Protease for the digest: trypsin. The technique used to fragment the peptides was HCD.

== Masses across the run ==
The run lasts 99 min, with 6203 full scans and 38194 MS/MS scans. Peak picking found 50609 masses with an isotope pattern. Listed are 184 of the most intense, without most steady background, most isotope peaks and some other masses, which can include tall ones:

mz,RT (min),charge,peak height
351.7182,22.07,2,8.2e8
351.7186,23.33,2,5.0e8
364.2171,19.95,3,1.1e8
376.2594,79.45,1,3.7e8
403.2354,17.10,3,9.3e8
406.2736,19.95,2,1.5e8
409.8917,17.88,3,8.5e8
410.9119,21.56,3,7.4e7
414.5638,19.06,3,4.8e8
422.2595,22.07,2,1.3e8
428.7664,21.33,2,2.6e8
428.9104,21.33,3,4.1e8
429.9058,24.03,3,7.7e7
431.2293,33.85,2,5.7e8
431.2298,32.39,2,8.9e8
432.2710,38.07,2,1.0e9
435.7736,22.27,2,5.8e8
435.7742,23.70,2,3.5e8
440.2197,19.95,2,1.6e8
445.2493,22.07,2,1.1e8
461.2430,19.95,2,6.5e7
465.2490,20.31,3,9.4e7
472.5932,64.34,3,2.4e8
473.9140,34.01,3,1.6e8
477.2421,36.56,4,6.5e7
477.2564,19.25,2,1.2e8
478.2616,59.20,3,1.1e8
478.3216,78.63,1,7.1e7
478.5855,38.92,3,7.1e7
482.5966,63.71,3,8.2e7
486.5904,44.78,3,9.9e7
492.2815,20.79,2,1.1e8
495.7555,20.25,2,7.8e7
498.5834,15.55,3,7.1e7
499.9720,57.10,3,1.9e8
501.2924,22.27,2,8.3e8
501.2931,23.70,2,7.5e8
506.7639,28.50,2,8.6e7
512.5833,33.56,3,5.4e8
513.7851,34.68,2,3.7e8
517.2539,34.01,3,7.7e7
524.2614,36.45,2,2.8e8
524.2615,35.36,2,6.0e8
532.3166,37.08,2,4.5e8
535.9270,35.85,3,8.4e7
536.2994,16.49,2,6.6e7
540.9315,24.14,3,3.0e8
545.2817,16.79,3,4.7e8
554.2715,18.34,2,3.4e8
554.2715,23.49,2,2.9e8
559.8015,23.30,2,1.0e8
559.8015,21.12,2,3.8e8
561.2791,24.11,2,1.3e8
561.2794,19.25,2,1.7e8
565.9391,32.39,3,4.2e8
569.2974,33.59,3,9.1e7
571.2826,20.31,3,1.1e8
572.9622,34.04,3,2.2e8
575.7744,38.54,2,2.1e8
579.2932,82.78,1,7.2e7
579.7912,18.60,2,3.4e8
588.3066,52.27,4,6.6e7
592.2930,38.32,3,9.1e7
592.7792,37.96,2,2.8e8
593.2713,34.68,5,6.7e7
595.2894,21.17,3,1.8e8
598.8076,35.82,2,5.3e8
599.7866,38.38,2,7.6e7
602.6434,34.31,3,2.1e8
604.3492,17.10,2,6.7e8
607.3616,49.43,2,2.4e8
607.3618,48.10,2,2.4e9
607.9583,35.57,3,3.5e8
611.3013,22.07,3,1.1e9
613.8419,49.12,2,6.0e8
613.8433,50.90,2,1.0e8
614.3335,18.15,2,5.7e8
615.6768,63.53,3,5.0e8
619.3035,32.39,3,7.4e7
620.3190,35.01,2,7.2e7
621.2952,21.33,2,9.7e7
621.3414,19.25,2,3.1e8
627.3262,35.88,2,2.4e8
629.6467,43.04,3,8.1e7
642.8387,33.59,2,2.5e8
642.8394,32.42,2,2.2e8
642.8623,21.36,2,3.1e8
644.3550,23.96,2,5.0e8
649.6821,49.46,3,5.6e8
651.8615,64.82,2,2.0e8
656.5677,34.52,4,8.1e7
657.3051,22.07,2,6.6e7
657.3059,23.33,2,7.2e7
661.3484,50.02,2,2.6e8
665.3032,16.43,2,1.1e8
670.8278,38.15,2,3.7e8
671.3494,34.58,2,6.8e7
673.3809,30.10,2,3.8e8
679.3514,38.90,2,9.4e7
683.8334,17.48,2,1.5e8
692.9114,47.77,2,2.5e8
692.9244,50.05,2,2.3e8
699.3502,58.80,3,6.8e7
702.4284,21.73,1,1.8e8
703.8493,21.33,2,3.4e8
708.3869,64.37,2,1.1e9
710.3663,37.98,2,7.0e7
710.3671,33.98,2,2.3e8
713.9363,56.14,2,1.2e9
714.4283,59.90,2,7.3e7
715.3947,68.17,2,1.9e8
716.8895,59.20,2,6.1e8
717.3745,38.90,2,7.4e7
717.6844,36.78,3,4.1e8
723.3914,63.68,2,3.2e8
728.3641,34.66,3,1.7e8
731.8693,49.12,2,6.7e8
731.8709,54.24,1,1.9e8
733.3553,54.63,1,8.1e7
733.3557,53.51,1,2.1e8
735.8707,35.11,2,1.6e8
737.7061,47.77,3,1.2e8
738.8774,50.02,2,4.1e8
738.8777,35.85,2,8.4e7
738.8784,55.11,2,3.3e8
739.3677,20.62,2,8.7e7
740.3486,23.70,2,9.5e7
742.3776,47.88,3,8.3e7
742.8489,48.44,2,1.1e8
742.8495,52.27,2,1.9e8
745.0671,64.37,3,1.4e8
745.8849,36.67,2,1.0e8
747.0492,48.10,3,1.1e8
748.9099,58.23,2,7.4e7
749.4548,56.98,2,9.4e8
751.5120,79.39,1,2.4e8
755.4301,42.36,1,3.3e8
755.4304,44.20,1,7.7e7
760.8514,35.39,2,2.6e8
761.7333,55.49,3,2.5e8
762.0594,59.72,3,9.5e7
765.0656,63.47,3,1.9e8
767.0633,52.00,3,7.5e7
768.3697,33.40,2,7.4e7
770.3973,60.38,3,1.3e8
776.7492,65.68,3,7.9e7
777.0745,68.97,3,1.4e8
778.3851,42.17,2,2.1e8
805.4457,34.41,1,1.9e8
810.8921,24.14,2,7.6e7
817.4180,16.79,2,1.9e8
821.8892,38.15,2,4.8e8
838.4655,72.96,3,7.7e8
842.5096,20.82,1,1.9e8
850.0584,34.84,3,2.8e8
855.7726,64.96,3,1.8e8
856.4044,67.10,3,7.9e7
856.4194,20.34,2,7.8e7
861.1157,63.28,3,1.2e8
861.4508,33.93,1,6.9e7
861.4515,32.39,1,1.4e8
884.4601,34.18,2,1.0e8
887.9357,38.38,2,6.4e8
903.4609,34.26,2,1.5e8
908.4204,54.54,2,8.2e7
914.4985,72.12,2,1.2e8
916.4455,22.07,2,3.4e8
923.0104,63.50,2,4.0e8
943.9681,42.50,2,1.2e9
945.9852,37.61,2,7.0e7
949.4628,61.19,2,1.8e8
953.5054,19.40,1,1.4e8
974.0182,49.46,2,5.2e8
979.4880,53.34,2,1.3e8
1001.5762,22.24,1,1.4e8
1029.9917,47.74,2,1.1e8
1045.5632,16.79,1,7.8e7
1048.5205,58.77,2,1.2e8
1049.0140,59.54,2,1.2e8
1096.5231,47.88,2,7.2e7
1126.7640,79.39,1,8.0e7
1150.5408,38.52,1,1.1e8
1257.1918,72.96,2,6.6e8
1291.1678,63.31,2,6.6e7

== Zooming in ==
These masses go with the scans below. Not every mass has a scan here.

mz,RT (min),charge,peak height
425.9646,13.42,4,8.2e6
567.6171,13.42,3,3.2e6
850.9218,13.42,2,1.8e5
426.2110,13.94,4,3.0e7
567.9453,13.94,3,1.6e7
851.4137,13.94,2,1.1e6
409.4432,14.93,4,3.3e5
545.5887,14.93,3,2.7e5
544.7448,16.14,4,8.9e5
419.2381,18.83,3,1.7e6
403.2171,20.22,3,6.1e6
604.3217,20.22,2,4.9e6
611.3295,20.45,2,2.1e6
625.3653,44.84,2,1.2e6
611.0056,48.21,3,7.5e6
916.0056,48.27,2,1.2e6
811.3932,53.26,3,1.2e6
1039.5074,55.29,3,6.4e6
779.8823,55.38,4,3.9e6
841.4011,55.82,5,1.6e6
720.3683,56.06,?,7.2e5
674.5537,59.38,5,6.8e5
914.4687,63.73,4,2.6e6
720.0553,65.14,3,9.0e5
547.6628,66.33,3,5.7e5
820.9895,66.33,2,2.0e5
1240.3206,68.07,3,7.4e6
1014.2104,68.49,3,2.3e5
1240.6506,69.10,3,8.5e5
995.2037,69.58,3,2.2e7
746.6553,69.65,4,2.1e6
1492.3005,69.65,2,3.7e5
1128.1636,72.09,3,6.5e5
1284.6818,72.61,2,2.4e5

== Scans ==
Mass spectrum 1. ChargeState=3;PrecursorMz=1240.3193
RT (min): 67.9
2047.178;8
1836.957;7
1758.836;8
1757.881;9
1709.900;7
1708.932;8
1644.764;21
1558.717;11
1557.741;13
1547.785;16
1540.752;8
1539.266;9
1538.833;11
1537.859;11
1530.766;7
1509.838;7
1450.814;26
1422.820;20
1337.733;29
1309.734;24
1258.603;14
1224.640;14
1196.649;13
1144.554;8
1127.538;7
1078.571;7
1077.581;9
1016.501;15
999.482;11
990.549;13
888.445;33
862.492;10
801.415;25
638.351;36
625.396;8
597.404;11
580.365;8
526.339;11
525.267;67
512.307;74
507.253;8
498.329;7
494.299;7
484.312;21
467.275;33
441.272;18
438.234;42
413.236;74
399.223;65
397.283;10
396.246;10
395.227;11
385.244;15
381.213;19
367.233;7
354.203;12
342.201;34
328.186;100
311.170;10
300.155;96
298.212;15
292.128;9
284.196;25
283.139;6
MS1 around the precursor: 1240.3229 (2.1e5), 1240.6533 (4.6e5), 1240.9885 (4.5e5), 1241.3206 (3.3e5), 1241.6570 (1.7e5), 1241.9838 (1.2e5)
Peaks accounted for:
ion	m/z
y_3 +FSK	381.213
y_4 +G	438.234
y_5 +S	525.267
y_6 +L	638.351
y_7 +Y	801.415
y_8 +S	888.445
y_9 +Q	1016.501
y_10 +Q	1144.554
y_11 +N	1258.603
y_14 +GNQ	1557.741
y_15 +S	1644.764
y_28²⁺	1547.785
b_3 +VLD	328.186
b_4 +L	441.272
b_5 +A	512.307
b_6 +I	625.396
y_5-H2O	507.253
y_9-NH3	999.482
y_10-NH3	1127.538
y_28-NH3²⁺	1539.266
b_5-H2O	494.299
a_5	484.312
int PGQ	283.139
int SGF	292.128
int LAI	298.212
int DLA	300.155
int PVN	311.170
int LDL	342.201
int LDLA	413.236
int PVNR	467.275
Rank 1: VLDLAIPVNRPGQLQSFLLSGNQNQQSYLSGFSK
Reliability: strong
Close rivals: none

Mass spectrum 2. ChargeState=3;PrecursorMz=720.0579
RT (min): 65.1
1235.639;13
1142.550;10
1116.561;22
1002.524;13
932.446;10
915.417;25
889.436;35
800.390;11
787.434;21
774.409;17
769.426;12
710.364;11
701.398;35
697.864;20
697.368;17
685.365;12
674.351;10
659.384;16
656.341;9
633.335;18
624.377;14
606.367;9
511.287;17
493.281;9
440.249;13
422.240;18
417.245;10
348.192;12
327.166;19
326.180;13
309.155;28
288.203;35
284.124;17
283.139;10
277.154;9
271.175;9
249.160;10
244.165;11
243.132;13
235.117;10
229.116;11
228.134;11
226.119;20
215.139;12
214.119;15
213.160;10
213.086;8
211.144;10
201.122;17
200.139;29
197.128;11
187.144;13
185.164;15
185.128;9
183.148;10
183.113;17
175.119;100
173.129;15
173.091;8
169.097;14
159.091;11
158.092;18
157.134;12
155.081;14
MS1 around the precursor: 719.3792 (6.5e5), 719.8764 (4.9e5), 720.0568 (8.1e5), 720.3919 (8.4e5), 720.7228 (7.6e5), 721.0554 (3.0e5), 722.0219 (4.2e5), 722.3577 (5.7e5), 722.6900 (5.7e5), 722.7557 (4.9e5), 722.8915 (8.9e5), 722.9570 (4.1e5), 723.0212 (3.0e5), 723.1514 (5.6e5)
Peaks accounted for:
ion	m/z
y_1 +R	175.119
y_2 +L	288.203
y_3 +E	417.245
y_5 +NK	659.384
y_6 +D	774.409
y_7 +D	889.436
b_2 +LP	211.144
b_5 +AGT	440.249
b_7 +IA	624.377
b_8 +Y	787.434
y_1-NH3	158.092
y_2-NH3	271.175
y_9-NH3	1142.550
b_5-H2O	422.240
b_8-H2O	769.426
a_2	183.148
int PAG	226.119
int PAGT	327.166
int IAY	348.192
int PAGTIA	511.287
Rank 1: LPAGTIAYLVNRDDNKELR
Reliability: very strong
Close rivals: none

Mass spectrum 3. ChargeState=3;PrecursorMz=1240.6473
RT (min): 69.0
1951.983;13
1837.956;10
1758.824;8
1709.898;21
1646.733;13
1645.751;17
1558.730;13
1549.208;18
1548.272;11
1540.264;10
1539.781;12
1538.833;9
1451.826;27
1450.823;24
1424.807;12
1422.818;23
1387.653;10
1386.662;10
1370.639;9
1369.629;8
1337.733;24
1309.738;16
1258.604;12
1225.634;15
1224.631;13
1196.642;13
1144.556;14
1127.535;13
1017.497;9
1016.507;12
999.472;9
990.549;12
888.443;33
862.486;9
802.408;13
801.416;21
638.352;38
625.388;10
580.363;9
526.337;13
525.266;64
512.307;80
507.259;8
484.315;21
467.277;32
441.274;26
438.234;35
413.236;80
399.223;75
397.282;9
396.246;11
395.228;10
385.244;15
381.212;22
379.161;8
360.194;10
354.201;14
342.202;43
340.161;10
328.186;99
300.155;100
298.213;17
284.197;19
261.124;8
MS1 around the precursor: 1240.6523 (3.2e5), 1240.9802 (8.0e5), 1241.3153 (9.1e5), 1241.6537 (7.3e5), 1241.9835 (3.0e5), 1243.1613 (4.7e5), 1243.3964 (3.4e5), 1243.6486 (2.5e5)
Compared with scan 1, the neutral mass is about 0.98 Da heavier. Shared peaks include that scan's y_4, y_5, y_6, y_7, y_8, y_9, y_10 and y_11. Shifted by that mass, divided by the ion's charge: that scan's y_14 to 1558.730, y_15 to 1645.751, y_28²⁺ to 1548.272.
Peaks accounted for:
ion	m/z
y_3 +FSK	381.212
y_4 +G	438.234
y_5 +S	525.266
y_6 +L	638.352
y_7 +Y	801.416
y_8 +S	888.443
y_9 +Q	1016.507
y_10 +Q	1144.556
y_11 +N	1258.604
y_12 +Q	1386.662
y_14 +GN(+0.98)	1558.730
y_15 +S	1645.751
y_16 +L	1758.824
y_28²⁺	1548.272
b_3 +VLD	328.186
b_4 +L	441.274
b_5 +A	512.307
b_6 +I	625.388
y_5-H2O	507.259
y_9-NH3	999.472
y_10-NH3	1127.535
y_12-NH3	1369.629
y_28-NH3²⁺	1539.781
a_5	484.315
int LAI	298.213
int DLA	300.155
int LDL	342.202
int QSY	379.161
int LDLA	413.236
y_12-NH3 M+1	1370.639
Rank 1: VLDLAIPVNRPGQLQSFLLSGN(+0.98)QNQQSYLSGFSK
Reliability: moderate
Close rivals: VLDLAIPVNRPGQLQSFLLSGNQ(+0.98)NQQSYLSGFSK (very weak)
The doubt is over which residue is modified.

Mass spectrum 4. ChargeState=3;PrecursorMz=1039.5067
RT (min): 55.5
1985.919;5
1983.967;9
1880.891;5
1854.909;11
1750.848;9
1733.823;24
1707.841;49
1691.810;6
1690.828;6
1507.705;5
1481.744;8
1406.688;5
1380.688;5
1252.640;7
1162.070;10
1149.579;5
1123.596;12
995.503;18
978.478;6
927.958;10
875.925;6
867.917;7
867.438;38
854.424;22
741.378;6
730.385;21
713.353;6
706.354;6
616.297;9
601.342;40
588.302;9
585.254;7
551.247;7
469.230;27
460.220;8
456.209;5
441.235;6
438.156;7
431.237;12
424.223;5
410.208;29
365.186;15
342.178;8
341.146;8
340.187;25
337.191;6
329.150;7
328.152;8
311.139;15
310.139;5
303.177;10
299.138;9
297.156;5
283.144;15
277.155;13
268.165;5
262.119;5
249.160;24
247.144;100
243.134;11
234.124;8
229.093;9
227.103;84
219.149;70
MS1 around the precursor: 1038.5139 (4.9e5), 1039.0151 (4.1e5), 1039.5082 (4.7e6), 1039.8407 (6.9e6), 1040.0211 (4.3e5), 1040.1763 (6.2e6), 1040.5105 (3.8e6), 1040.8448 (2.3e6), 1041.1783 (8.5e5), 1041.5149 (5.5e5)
Peaks accounted for: nothing assigned
Rank 1: unknown

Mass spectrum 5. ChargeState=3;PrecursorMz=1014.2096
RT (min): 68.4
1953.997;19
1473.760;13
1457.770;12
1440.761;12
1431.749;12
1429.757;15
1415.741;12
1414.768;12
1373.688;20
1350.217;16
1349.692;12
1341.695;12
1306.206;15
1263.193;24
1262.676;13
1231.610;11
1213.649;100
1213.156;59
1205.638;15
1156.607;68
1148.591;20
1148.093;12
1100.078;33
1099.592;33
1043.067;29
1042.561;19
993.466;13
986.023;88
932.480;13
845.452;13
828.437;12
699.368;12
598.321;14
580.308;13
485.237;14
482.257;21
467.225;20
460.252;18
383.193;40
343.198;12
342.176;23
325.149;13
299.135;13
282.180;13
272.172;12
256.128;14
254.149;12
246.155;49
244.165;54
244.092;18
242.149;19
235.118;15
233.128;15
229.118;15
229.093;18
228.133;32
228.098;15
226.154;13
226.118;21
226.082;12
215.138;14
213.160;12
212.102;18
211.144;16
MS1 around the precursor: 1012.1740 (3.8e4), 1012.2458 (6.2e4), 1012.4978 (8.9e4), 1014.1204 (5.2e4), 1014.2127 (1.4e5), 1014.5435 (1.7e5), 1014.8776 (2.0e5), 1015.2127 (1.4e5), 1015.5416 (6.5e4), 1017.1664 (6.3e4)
Peaks accounted for:
ion	m/z
y_2 +AR	246.155
y_17²⁺	986.023
y_18²⁺ +L	1042.561
y_19²⁺ +N	1099.592
y_20²⁺ +N	1156.607
y_21²⁺ +I	1213.156
y_22²⁺ +V	1262.676
y_23²⁺ +S	1306.206
y_24²⁺ +S	1349.692
b_3 +LAG	242.149
b_4 +T	343.198
y_10-NH3	1231.610
y_12-NH3	1373.688
y_17-NH3	1953.997
y_20-NH3²⁺	1148.093
b_7-H2O	598.321
int INN	342.176
int PLD(+57.02)	383.193
int PLD(+57.02)V	482.257
y_18²⁺ M+1	1043.067
y_20-NH3²⁺ M+1	1148.591
y_21²⁺ M+1	1213.649
Rank 1: LAGTSSVINNLPLD(+57.02)VVAATFNLQRNEAR
Reliability: very weak
Close rivals: none

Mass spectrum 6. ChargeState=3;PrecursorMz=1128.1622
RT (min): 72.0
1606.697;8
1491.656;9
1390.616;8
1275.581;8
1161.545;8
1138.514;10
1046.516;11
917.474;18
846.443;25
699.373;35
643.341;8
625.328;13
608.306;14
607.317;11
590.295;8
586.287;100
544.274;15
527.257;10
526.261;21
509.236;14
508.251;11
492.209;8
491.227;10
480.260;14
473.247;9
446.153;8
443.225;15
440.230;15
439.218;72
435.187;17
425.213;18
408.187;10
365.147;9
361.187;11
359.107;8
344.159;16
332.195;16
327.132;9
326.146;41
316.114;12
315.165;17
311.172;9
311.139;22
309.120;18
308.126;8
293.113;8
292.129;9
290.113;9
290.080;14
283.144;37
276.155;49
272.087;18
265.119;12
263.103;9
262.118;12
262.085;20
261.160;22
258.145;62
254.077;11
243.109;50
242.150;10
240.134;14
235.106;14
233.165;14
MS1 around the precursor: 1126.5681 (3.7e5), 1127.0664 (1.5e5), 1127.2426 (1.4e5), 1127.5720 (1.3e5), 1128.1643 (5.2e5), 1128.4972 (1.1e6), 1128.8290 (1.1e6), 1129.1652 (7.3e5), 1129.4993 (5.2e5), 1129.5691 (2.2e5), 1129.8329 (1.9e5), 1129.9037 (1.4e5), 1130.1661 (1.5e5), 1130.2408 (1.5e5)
Peaks accounted for: nothing assigned
Rank 1: no confident match

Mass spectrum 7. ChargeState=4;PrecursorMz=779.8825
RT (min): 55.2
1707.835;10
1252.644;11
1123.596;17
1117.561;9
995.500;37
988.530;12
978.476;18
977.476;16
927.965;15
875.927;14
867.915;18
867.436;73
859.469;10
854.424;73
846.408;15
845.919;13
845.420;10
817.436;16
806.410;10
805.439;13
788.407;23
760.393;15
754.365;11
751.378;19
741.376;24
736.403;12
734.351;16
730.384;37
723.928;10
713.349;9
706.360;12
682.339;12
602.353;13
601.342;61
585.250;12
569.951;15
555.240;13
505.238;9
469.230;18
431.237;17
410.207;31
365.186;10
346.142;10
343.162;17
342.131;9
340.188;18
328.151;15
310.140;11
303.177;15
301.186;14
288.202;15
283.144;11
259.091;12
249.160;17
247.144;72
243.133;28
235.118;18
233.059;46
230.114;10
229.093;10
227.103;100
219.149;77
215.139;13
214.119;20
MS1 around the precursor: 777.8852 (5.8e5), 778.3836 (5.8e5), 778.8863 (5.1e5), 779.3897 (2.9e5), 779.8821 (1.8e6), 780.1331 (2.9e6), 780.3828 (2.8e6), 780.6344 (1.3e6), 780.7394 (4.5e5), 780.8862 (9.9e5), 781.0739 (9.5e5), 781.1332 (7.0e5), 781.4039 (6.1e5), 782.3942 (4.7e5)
Peaks accounted for: nothing assigned
Rank 1: none found

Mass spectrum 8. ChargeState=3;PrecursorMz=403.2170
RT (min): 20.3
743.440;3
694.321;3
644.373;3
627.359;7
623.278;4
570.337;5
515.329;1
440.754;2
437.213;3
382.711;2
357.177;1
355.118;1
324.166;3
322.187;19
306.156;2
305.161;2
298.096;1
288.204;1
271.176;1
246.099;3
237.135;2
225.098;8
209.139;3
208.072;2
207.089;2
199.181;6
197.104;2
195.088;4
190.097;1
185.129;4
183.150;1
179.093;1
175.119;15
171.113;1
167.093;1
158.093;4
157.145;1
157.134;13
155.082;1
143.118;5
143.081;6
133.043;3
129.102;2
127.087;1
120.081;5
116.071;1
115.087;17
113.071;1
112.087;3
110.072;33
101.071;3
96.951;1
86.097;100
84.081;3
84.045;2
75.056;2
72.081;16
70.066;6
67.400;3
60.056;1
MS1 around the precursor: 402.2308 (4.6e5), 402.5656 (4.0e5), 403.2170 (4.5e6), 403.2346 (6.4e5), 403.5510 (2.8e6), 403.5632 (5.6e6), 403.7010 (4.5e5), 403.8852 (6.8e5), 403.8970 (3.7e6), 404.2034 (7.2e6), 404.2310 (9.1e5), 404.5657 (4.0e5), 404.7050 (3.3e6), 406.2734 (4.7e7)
Peaks accounted for:
ion	m/z
y_1 +R	175.119
y_5	570.337
y_6 +G	627.359
y_7²⁺ +H	382.711
y_1-NH3	158.093
a_2	199.181
int GP-CO	127.087
int LG-CO	143.118
int GP	155.082
int LA-CO	157.134
int HG-CO	167.093
int LG	171.113
int LA	185.129
int HG	195.088
int C(+57.02)H	298.096
int GC(+57.02)H	355.118
imm(P)	70.066
imm(L/I)	86.097
imm(H)	110.072
imm(R-NH3)	112.087
imm(C(cam))	133.043
Rank 1: LLGC(+57.02)HGPLANR
Reliability: strong
Close rivals: none

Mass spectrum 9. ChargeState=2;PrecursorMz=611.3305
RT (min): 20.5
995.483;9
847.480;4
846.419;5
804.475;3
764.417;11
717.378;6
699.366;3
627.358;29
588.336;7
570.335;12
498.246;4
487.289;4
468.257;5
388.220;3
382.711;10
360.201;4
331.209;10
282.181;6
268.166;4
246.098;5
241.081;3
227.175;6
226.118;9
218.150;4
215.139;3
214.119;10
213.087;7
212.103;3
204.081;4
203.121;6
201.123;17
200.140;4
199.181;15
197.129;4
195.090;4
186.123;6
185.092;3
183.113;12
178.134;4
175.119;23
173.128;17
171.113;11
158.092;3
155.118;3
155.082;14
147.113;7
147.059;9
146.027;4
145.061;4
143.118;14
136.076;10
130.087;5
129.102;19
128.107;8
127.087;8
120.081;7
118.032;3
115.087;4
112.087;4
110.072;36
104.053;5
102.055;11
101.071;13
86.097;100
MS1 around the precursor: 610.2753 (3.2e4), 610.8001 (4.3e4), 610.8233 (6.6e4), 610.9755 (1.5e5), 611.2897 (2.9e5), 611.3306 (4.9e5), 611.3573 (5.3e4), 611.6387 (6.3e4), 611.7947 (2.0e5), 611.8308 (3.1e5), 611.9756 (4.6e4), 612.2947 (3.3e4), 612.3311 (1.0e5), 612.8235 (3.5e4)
Against scan 8, this peptide measures about 14.02 Da heavier. Shared peaks include scan 8's y_1, y_5, y_6 and y_7²⁺.
Peaks accounted for:
ion	m/z
y_1 +R	175.119
y_3 +AN	360.201
y_5 +PL	570.335
y_6 +G	627.358
y_7 +H	764.417
y_7²⁺	382.711
y_9 +GC(+71.04)	995.483
y_9²⁺	498.246
b_2 +LL	227.175
y_1-NH3	158.092
a_2	199.181
int GP-CO	127.087
int LG-CO	143.118
int GP	155.082
int LG	171.113
int GPL	268.166
int PLA	282.181
imm(L/I)	86.097
imm(H)	110.072
imm(R-NH3)	112.087
Rank 1: LLGC(+71.04)HGPLANR
Reliability: moderate
Close rivals: none

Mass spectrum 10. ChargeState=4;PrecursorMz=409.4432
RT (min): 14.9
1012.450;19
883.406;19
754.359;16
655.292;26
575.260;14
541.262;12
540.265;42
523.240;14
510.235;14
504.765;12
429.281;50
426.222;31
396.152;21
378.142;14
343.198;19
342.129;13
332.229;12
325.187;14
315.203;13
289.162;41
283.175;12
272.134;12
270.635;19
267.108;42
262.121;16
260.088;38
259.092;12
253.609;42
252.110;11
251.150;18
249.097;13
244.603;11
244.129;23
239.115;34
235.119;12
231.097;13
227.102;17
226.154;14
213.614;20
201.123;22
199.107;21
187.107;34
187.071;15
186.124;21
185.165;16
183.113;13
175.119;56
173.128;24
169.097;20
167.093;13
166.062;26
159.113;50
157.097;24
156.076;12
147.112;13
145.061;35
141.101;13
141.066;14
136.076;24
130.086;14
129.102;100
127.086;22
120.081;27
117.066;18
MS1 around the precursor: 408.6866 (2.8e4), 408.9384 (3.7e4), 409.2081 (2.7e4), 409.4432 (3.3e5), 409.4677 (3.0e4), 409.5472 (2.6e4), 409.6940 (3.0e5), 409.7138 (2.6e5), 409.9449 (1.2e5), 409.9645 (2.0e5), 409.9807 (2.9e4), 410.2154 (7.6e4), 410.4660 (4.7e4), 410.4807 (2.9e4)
Peaks accounted for:
ion	m/z
y_1 +R	175.119
y_2 +N	289.162
y_3 +H	426.222
y_3²⁺	213.614
y_4 +N	540.265
y_4²⁺	270.635
y_5 +D	655.292
y_6 +V	754.359
y_7 +E	883.406
y_8 +E	1012.450
y_9²⁺ +H	575.260
b_2 +LS	201.123
y_2-NH3	272.134
y_4-NH3	523.240
y_4-NH3²⁺	262.121
b_2-H2O	183.113
a_2	173.128
int SGD	260.088
int HEE-H2O	378.142
int HEE	396.152
Rank 1: LSGDIHEEVDNHNR
Reliability: very strong
Close rivals: none

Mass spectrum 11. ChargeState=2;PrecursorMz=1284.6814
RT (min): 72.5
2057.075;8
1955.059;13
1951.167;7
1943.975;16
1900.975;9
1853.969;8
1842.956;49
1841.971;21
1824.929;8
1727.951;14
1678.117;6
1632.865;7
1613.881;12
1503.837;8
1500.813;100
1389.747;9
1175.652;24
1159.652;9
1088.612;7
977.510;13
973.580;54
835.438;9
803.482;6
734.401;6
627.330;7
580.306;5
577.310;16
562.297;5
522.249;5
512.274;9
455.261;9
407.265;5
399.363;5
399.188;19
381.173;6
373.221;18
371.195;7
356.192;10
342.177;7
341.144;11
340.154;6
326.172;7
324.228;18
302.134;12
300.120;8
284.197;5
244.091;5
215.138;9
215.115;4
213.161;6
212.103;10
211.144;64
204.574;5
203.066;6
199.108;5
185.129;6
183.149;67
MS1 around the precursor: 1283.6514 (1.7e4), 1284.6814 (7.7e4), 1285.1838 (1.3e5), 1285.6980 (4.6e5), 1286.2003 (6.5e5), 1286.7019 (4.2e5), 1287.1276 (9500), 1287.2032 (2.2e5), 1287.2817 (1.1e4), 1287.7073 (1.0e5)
Peaks accounted for:
ion	m/z
y_3 +PTR	373.221
y_5 +GF	577.310
y_7 +LL	803.482
y_9 +GL	973.580
y_10 +D	1088.612
y_11 +A	1159.652
y_13 +TE	1389.747
y_17	1842.956
y_18 +T	1943.975
y_19 +I	2057.075
b_2 +SD	203.066
b_3 +V	302.134
b_4 +P	399.188
b_5 +I	512.274
y_3-NH3	356.192
y_15-H2O	1613.881
y_17-H2O	1824.929
b_4-H2O	381.173
a_4	371.195
int ADG	244.091
int GLL	284.197
int PII	324.228
int PNE	341.144
Rank 1: SDVPIITPNELTEADGLLLGFPTR
Reliability: very strong
Close rivals: none

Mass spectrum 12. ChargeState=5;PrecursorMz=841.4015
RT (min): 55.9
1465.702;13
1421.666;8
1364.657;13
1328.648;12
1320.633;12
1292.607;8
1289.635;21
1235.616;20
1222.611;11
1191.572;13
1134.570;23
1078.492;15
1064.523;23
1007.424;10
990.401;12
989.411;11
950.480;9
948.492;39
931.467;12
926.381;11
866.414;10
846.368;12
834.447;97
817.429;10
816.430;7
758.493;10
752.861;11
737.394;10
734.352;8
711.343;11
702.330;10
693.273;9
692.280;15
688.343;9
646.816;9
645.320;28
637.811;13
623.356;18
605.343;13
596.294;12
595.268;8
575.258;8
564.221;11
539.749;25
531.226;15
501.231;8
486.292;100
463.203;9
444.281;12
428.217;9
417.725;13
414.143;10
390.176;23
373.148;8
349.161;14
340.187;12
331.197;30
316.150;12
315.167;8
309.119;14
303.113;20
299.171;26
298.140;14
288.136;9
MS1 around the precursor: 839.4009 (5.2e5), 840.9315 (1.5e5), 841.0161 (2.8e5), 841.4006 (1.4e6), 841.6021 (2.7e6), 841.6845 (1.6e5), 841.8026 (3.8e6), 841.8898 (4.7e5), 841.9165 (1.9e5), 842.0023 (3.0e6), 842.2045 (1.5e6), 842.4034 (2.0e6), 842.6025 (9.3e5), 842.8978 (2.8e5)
Peaks accounted for:
ion	m/z
y_4	486.292
y_5 +H	623.356
y_6 +N	737.394
y_7 +P	834.447
y_7²⁺	417.725
y_8 +N	948.492
y_9 +W	1134.570
y_10 +T	1235.616
y_11 +E	1364.657
y_12 +T	1465.702
y_21²⁺	1222.611
y_23²⁺ +PD	1328.648
b_3 +FNQ	390.176
b_8	1007.424
y_5-H2O	605.343
y_7-H2O	816.430
y_7-NH3	817.429
y_8-NH3	931.467
b_3-NH3	373.148
b_8-H2O	989.411
b_8-NH3	990.401
int TW	288.136
int VES-H2O	298.140
int INA	299.171
int VES	316.150
int LEP	340.187
int PNH	349.161
int NALE	428.217
int NPNH	463.203
int PNHPE	575.258
int PNHPEL	688.343
Rank 1: FNQC(+57.02)QLDTINALEPDHRVESEAGLTETWNPNHPELK
Reliability: strong
Close rivals: none
Likely also present: DMFPQGFETADLPSK [z=2] - y_3 331.197, y_4 444.281, y_10 1064.523, y_12 1289.635

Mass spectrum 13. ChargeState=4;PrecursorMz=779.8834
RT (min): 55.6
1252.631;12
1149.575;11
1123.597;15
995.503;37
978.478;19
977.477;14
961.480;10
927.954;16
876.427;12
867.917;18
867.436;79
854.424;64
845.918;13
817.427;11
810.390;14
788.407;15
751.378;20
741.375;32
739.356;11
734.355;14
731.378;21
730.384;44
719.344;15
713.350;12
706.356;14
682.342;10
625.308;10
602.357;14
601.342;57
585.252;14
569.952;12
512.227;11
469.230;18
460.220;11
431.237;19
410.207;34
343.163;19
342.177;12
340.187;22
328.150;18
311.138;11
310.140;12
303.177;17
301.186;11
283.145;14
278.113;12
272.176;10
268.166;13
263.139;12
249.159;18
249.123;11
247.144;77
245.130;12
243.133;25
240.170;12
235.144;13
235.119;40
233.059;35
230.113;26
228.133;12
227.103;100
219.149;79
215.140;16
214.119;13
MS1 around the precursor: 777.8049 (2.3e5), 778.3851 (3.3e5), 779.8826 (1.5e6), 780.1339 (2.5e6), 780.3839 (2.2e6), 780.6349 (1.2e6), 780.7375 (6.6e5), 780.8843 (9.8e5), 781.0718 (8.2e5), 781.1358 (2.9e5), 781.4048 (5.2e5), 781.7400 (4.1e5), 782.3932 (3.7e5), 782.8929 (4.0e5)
Peaks accounted for: nothing assigned
Rank 1: no peptide assigned

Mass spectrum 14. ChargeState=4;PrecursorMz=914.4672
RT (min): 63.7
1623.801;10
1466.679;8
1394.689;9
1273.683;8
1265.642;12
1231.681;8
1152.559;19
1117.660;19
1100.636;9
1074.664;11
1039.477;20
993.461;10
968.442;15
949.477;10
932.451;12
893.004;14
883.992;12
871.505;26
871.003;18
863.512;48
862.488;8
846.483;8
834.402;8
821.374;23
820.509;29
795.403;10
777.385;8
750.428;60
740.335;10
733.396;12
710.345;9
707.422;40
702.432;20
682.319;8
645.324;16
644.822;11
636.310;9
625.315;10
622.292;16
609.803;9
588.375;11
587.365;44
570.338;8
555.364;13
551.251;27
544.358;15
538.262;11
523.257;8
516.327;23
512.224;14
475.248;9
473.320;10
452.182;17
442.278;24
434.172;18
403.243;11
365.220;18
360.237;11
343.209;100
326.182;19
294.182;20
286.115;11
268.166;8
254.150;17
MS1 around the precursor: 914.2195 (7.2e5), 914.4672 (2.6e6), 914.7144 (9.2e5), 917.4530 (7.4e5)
Peaks accounted for:
ion	m/z
y_3 +K(+43.01)GR	403.243
y_4 +L	516.327
y_5 +A	587.365
y_6 +Y	750.428
y_7 +I	863.512
b_5	538.262
b_7 +GS	682.319
b_8 +L	795.403
y_5-NH3	570.338
y_6-NH3	733.396
y_7-NH3	846.483
y_11-NH3	1231.681
b_3-H2O	254.150
b_8-H2O	777.385
int PHYN	512.224
int PHYNL	625.315
Rank 1: LSAEHGSLHKNTM(+15.99)FVPHYNLNANSIIYALK(+43.01)GR
Reliability: very weak
Close rivals: none

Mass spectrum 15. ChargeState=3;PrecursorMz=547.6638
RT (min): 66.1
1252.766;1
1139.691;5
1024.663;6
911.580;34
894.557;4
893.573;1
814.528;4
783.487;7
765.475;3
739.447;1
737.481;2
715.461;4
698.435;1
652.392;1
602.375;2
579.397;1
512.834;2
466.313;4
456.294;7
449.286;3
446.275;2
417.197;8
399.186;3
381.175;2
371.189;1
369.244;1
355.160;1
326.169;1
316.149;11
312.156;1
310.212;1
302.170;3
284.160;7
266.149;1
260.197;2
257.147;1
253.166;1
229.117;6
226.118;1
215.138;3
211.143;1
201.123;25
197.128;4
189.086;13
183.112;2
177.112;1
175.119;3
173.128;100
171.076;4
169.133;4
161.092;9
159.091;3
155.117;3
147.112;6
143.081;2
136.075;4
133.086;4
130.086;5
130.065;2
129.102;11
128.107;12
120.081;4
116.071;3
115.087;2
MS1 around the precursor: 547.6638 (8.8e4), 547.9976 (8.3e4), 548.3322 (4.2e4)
Peaks accounted for:
ion	m/z
y_1 +K	147.112
y_2 +L	260.197
y_3 +W	446.275
y_4 +R	602.375
y_5 +L	715.461
y_6 +V	814.528
y_7 +P	911.580
y_7²⁺	456.294
y_8 +L	1024.663
y_8²⁺	512.834
y_9 +D	1139.691
y_10 +L	1252.766
b_2 +TV	201.123
b_3 +T	302.170
y_1-H2O	129.102
y_1-NH3	130.086
y_5-NH3	698.435
y_7-NH3	894.557
b_2-H2O	183.112
b_3-H2O	284.160
b_4-H2O	371.189
a_2	173.128
int TS-CO	161.092
int PV-CO	169.133
int TS-H2O	171.076
int TS	189.086
int PV	197.128
int LP	211.143
int LD	229.117
int LPV	310.212
int SLD	316.149
int DLP	326.169
int TSLD	417.197
int PVLR	466.313
int PVLRW	652.392
int PVLRWL	765.475
imm(W)	159.091
Rank 1: TVTSLDLPVLRWLK
Reliability: very strong
Close rivals: none

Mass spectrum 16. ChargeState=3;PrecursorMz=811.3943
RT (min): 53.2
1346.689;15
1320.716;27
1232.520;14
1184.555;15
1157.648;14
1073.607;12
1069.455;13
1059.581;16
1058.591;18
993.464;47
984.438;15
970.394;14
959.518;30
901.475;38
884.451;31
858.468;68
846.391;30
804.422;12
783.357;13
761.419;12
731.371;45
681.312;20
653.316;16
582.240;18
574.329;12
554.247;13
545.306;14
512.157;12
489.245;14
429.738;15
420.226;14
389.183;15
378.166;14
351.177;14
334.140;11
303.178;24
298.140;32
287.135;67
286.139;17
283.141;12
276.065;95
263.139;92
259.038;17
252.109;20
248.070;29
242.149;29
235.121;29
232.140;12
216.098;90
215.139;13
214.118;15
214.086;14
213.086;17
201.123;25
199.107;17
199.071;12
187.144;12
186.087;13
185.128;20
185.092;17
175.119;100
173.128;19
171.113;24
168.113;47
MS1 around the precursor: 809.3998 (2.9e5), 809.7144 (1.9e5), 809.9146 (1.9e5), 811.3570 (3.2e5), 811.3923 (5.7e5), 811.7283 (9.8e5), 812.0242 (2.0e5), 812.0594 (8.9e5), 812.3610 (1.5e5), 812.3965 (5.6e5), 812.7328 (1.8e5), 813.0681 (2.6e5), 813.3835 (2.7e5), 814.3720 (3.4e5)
Peaks accounted for: nothing assigned
Rank 1: unassigned

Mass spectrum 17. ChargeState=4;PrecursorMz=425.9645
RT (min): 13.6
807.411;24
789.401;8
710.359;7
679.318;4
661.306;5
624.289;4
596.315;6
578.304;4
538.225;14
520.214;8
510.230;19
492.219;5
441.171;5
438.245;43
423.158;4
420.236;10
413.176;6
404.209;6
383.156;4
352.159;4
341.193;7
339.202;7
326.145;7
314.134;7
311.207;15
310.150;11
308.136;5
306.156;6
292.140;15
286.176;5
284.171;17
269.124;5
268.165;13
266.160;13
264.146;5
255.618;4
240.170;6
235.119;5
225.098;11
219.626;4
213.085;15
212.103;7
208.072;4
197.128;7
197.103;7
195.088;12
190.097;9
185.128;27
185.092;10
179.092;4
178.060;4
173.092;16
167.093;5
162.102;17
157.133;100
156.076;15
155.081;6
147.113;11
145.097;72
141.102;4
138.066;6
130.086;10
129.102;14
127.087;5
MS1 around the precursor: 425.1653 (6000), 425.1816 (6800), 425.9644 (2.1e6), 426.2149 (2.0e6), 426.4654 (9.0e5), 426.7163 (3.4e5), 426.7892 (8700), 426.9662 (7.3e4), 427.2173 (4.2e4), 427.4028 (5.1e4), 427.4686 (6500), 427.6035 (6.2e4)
Peaks accounted for:
ion	m/z
y_1 +K	147.113
y_2 +H	284.171
y_3 +G	341.193
y_4 +P	438.245
y_4²⁺	219.626
y_6 +GT	596.315
y_7 +N	710.359
y_8 +P	807.411
y_8²⁺	404.209
y_12²⁺	624.289
b_2 +AL	185.128
b_3 +T	286.176
y_1-H2O	129.102
y_1-NH3	130.086
y_2-H2O	266.160
y_4-H2O	420.236
y_6-H2O	578.304
y_8-H2O	789.401
b_3-H2O	268.165
b_4-H2O	339.202
a_2	157.133
int PG-CO	127.087
int TA-CO	145.097
int PG	155.081
int GH-CO	167.093
int TA	173.092
int PD-CO	185.092
int GH	195.088
int SH-CO	197.103
int PN	212.103
int PD	213.085
int SH	225.098
int HP	235.119
int PNG	269.124
int PGH	292.140
int TSH-H2O	308.136
int PDT	314.134
int TSH	326.145
int DTSH	441.171
int PDTSH	538.225
Rank 1: ALTAPDTSHPNGTPGHK
Reliability: very strong
Close rivals: none

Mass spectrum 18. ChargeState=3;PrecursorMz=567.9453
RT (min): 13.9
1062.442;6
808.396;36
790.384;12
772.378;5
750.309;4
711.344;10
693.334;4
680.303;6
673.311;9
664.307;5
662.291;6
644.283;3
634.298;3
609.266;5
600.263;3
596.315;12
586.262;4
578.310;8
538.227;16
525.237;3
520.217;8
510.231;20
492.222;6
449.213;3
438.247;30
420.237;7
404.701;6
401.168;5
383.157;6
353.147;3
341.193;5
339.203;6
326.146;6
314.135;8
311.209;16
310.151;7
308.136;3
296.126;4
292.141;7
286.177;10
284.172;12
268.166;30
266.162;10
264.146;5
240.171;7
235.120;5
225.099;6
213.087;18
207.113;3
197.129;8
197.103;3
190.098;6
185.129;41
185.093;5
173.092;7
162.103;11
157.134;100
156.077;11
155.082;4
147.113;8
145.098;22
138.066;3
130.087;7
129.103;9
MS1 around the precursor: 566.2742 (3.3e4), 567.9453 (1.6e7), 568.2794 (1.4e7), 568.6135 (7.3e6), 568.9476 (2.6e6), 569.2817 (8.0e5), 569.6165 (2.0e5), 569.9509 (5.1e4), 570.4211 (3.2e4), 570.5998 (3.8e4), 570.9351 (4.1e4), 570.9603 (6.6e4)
Against scan 17, the neutral mass is about 0.99 Da heavier. Recurring here: that scan's b_2, b_3, y_1, y_2, y_3, y_4 and y_6. Shifted by that mass, divided by the ion's charge: that scan's y_7 to 711.344, y_8 to 808.396, y_8²⁺ to 404.701.
Peaks accounted for:
ion	m/z
y_1 +K	147.113
y_2 +H	284.172
y_3 +G	341.193
y_4 +P	438.247
y_6 +GT	596.315
y_7 +N(+0.98)	711.344
y_8 +P	808.396
y_8²⁺	404.701
y_13²⁺	673.311
b_2 +AL	185.129
b_3 +T	286.177
y_1-H2O	129.103
y_1-NH3	130.087
y_2-H2O	266.162
y_4-H2O	420.237
y_6-H2O	578.310
y_7-H2O	693.334
y_8-H2O	790.384
y_13-H2O²⁺	664.307
b_3-H2O	268.166
b_4-H2O	339.203
a_2	157.134
int TA-CO	145.098
int PG	155.082
int TA	173.092
int PD-CO	185.093
int SH-CO	197.103
int PD	213.087
int SH	225.099
int HP	235.120
int PGH	292.141
int PDT-H2O	296.126
int TSH-H2O	308.136
int PDT	314.135
int TSH	326.146
int PDTS	401.168
int PDTSH	538.227
Rank 1: ALTAPDTSHPN(+0.98)GTPGHK
Reliability: very strong
Close rivals: none

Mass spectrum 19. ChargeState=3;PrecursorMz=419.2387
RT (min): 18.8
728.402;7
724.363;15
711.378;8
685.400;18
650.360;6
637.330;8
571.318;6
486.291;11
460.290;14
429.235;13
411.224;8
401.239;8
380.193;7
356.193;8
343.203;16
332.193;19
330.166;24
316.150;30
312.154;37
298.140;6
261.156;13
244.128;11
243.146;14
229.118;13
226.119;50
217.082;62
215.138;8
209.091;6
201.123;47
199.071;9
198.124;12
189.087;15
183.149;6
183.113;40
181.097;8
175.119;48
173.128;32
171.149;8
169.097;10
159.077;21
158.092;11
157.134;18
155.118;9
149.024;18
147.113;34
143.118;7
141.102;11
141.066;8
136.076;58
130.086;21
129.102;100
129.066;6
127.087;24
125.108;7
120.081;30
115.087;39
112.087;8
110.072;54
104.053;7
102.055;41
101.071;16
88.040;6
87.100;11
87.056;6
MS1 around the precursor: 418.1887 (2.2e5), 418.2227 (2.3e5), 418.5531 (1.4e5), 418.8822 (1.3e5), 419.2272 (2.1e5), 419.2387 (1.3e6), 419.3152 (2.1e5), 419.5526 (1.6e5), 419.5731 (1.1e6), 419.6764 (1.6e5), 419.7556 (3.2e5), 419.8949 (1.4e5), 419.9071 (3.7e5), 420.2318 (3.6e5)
Peaks accounted for: nothing assigned
Rank 1: unknown

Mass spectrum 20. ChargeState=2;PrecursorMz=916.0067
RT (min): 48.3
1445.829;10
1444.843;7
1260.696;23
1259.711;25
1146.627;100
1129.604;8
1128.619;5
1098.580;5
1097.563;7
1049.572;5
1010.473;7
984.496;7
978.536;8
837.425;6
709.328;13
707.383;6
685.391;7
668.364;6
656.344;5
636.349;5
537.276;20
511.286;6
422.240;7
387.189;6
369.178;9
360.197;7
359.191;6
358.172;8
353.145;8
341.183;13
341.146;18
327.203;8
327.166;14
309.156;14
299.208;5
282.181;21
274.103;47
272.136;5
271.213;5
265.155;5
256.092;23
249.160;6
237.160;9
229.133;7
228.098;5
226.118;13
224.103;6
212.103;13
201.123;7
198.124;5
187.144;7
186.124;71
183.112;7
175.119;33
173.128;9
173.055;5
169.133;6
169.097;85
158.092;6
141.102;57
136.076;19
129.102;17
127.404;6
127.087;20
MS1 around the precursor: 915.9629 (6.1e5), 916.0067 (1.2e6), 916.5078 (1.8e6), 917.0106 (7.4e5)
Peaks accounted for:
ion	m/z
y_1 +R	175.119
y_3 +AN	360.197
y_5 +YL	636.349
y_6 +A	707.383
y_9 +GTI	978.536
y_10 +A	1049.572
y_11 +P	1146.627
y_12 +L	1259.711
y_13 +K(+57.02)	1444.843
b_2 +GD	173.055
b_3 +T	274.103
b_4 +I	387.189
b_6 +K(+57.02)L	685.391
y_1-NH3	158.092
y_2-NH3	272.136
y_11-H2O	1128.619
y_11-NH3	1129.604
b_3-H2O	256.092
b_4-H2O	369.178
b_6-NH3	668.364
a_4	359.191
int PAG	226.118
int LPA	282.181
int PAGT	327.166
int PAGTIA	511.286
imm(Y)	136.076
Rank 1: GDTIK(+57.02)LPAGTIAYLANR
Reliability: strong
Close rivals: none

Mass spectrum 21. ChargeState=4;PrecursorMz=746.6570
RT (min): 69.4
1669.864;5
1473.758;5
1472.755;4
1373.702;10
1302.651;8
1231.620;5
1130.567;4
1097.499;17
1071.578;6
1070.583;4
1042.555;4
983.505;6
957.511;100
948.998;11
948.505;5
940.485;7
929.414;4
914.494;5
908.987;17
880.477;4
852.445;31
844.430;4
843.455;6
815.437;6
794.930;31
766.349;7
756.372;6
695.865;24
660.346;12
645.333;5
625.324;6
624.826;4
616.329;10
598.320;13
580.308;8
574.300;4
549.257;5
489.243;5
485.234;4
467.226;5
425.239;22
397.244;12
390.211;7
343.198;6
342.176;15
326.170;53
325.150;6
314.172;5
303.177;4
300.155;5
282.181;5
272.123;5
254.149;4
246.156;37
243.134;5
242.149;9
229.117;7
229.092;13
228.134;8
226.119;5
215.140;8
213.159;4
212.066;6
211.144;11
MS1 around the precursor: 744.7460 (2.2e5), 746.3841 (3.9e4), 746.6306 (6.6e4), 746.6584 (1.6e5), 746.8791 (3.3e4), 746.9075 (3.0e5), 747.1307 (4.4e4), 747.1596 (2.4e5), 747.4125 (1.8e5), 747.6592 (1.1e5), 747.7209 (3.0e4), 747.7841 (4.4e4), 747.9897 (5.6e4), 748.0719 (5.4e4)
Peaks accounted for:
ion	m/z
y_2 +AR	246.156
y_4 +NE	489.243
y_5 +R	645.333
y_9²⁺	574.300
y_10²⁺ +T	624.826
y_11²⁺ +A	660.346
y_12²⁺ +A	695.865
y_14²⁺ +VV	794.930
y_15²⁺ +D	852.445
y_16²⁺ +L	908.987
b_3 +LAG	242.149
b_4 +T	343.198
b_7 +SSV	616.329
b_9 +IN	843.455
b_10 +N	957.511
b_11 +L	1070.583
y_5-H2O²⁺	314.172
y_6-NH3	756.372
y_8-NH3	983.505
y_9-NH3	1130.567
y_10-NH3	1231.620
y_11-NH3	1302.651
y_12-NH3	1373.702
y_13-NH3	1472.755
y_17-H2O²⁺	948.505
y_17-NH3²⁺	948.998
b_7-H2O	598.320
b_10-NH3	940.485
int LP	211.144
int VI	213.159
int IN	228.134
int NN	229.092
int LD	229.117
int PLD	326.170
int INN	342.176
int PLDV	425.239
y_10²⁺ M+1	625.324
b_11 M+1	1071.578
y_13-NH3 M+1	1473.758
Rank 1: LAGTSSVINNLPLDVVAATFNLQRNEAR
Reliability: very strong
Close rivals: none

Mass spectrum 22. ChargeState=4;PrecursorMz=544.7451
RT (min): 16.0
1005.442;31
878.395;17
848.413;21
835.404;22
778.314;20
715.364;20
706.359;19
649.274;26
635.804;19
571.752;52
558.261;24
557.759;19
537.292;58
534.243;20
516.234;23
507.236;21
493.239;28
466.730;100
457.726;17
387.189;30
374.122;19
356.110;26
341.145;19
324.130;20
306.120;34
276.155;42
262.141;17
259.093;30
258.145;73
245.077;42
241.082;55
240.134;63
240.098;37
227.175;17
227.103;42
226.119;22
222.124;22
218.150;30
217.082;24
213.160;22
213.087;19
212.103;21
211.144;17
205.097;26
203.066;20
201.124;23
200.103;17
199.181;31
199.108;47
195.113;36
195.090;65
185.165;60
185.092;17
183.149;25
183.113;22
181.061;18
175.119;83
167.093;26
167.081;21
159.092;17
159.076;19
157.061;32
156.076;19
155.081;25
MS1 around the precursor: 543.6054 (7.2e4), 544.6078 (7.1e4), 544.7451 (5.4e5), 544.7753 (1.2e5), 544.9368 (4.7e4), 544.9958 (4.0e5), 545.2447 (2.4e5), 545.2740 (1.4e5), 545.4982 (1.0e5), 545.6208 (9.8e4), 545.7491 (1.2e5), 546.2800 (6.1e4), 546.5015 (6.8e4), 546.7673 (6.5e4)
Peaks accounted for:
ion	m/z
y_2 +EK	276.155
y_4 +EE	534.243
y_5 +D	649.274
y_6 +E	778.314
b_2 +HG	195.090
b_3 +E	324.130
b_8²⁺	507.236
b_9²⁺ +E	571.752
b_10²⁺ +K	635.804
y_2-H2O	258.145
y_3-H2O	387.189
y_4-H2O	516.234
b_3-H2O	306.120
a_2	167.093
int EDE-H2O	356.110
int EDE	374.122
imm(W)	159.092
Rank 1: HGEWRPSYEKQEDEEEK
Reliability: very strong
Close rivals: none

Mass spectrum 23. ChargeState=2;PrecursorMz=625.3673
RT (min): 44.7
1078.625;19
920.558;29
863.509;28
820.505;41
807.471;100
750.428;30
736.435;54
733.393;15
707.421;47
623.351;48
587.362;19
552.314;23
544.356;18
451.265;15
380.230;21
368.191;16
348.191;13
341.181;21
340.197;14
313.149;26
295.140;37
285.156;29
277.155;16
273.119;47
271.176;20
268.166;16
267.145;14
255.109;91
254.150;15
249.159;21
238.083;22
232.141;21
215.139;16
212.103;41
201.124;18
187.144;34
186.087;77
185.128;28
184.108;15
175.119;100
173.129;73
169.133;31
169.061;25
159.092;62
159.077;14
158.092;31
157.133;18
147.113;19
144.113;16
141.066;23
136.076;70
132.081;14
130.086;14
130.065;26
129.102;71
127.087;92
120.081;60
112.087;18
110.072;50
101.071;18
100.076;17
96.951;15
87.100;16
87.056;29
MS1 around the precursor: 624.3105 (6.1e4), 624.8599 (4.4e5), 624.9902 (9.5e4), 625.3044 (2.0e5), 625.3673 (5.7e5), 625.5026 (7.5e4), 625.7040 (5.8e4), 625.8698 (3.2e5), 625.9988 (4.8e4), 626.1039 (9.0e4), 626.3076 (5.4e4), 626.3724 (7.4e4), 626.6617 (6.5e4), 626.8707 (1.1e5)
Peaks accounted for:
ion	m/z
y_1 +R	175.119
y_3 +YL	451.265
y_4 +T	552.314
y_5 +A	623.351
y_6 +L	736.435
y_7 +A	807.471
y_8 +I	920.558
y_10 +GT	1078.625
y_1-NH3	158.092
y_2-NH3	271.176
b_2-NH3	212.103
b_3-NH3	313.149
a_1	144.113
imm(R-NH3)	112.087
imm(Y)	136.076
Rank 1: K(+43.01)GTIALATYLR
Reliability: weak
Close rivals: (+43.01)-KGTIALATYLR (very weak)
The doubt is over which residue is modified.

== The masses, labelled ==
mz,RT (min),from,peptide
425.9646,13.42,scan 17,ALTAPDTSHPNGTPGHK
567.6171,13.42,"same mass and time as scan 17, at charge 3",ALTAPDTSHPNGTPGHK
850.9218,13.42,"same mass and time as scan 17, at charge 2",ALTAPDTSHPNGTPGHK
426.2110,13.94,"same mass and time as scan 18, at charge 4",ALTAPDTSHPN(+0.98)GTPGHK
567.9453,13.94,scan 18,ALTAPDTSHPN(+0.98)GTPGHK
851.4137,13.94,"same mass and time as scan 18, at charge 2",ALTAPDTSHPN(+0.98)GTPGHK
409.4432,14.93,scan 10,LSGDIHEEVDNHNR
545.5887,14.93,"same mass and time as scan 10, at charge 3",LSGDIHEEVDNHNR
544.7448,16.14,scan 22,HGEWRPSYEKQEDEEEK
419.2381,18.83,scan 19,no label
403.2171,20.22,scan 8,LLGC(+57.02)HGPLANR
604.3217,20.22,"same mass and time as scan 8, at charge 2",LLGC(+57.02)HGPLANR
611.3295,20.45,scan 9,LLGC(+71.04)HGPLANR (uncertain)
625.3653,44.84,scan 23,K(+43.01)GTIALATYLR (site uncertain)
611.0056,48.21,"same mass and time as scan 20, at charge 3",GDTIK(+57.02)LPAGTIAYLANR
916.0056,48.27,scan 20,GDTIK(+57.02)LPAGTIAYLANR
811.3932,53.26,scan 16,no label
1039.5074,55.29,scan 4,no label
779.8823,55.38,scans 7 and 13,no label
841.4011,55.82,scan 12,FNQC(+57.02)QLDTINALEPDHRVESEAGLTETWNPNHPELK
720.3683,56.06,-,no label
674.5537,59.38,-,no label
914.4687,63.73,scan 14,LSAEHGSLHKNTM(+15.99)FVPHYNLNANSIIYALK(+43.01)GR (only a guess)
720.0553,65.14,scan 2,LPAGTIAYLVNRDDNKELR
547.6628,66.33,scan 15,TVTSLDLPVLRWLK
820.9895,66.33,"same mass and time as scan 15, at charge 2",TVTSLDLPVLRWLK
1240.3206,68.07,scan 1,VLDLAIPVNRPGQLQSFLLSGNQNQQSYLSGFSK
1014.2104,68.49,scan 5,LAGTSSVINNLPLD(+57.02)VVAATFNLQRNEAR (only a guess)
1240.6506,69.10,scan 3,VLDLAIPVNRPGQLQSFLLSGN(+0.98)QNQQSYLSGFSK (site uncertain)
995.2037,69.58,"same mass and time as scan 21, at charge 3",LAGTSSVINNLPLDVVAATFNLQRNEAR
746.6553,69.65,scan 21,LAGTSSVINNLPLDVVAATFNLQRNEAR
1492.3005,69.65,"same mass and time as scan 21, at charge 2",LAGTSSVINNLPLDVVAATFNLQRNEAR
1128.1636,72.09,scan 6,no label
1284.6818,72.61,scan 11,SDVPIITPNELTEADGLLLGFPTR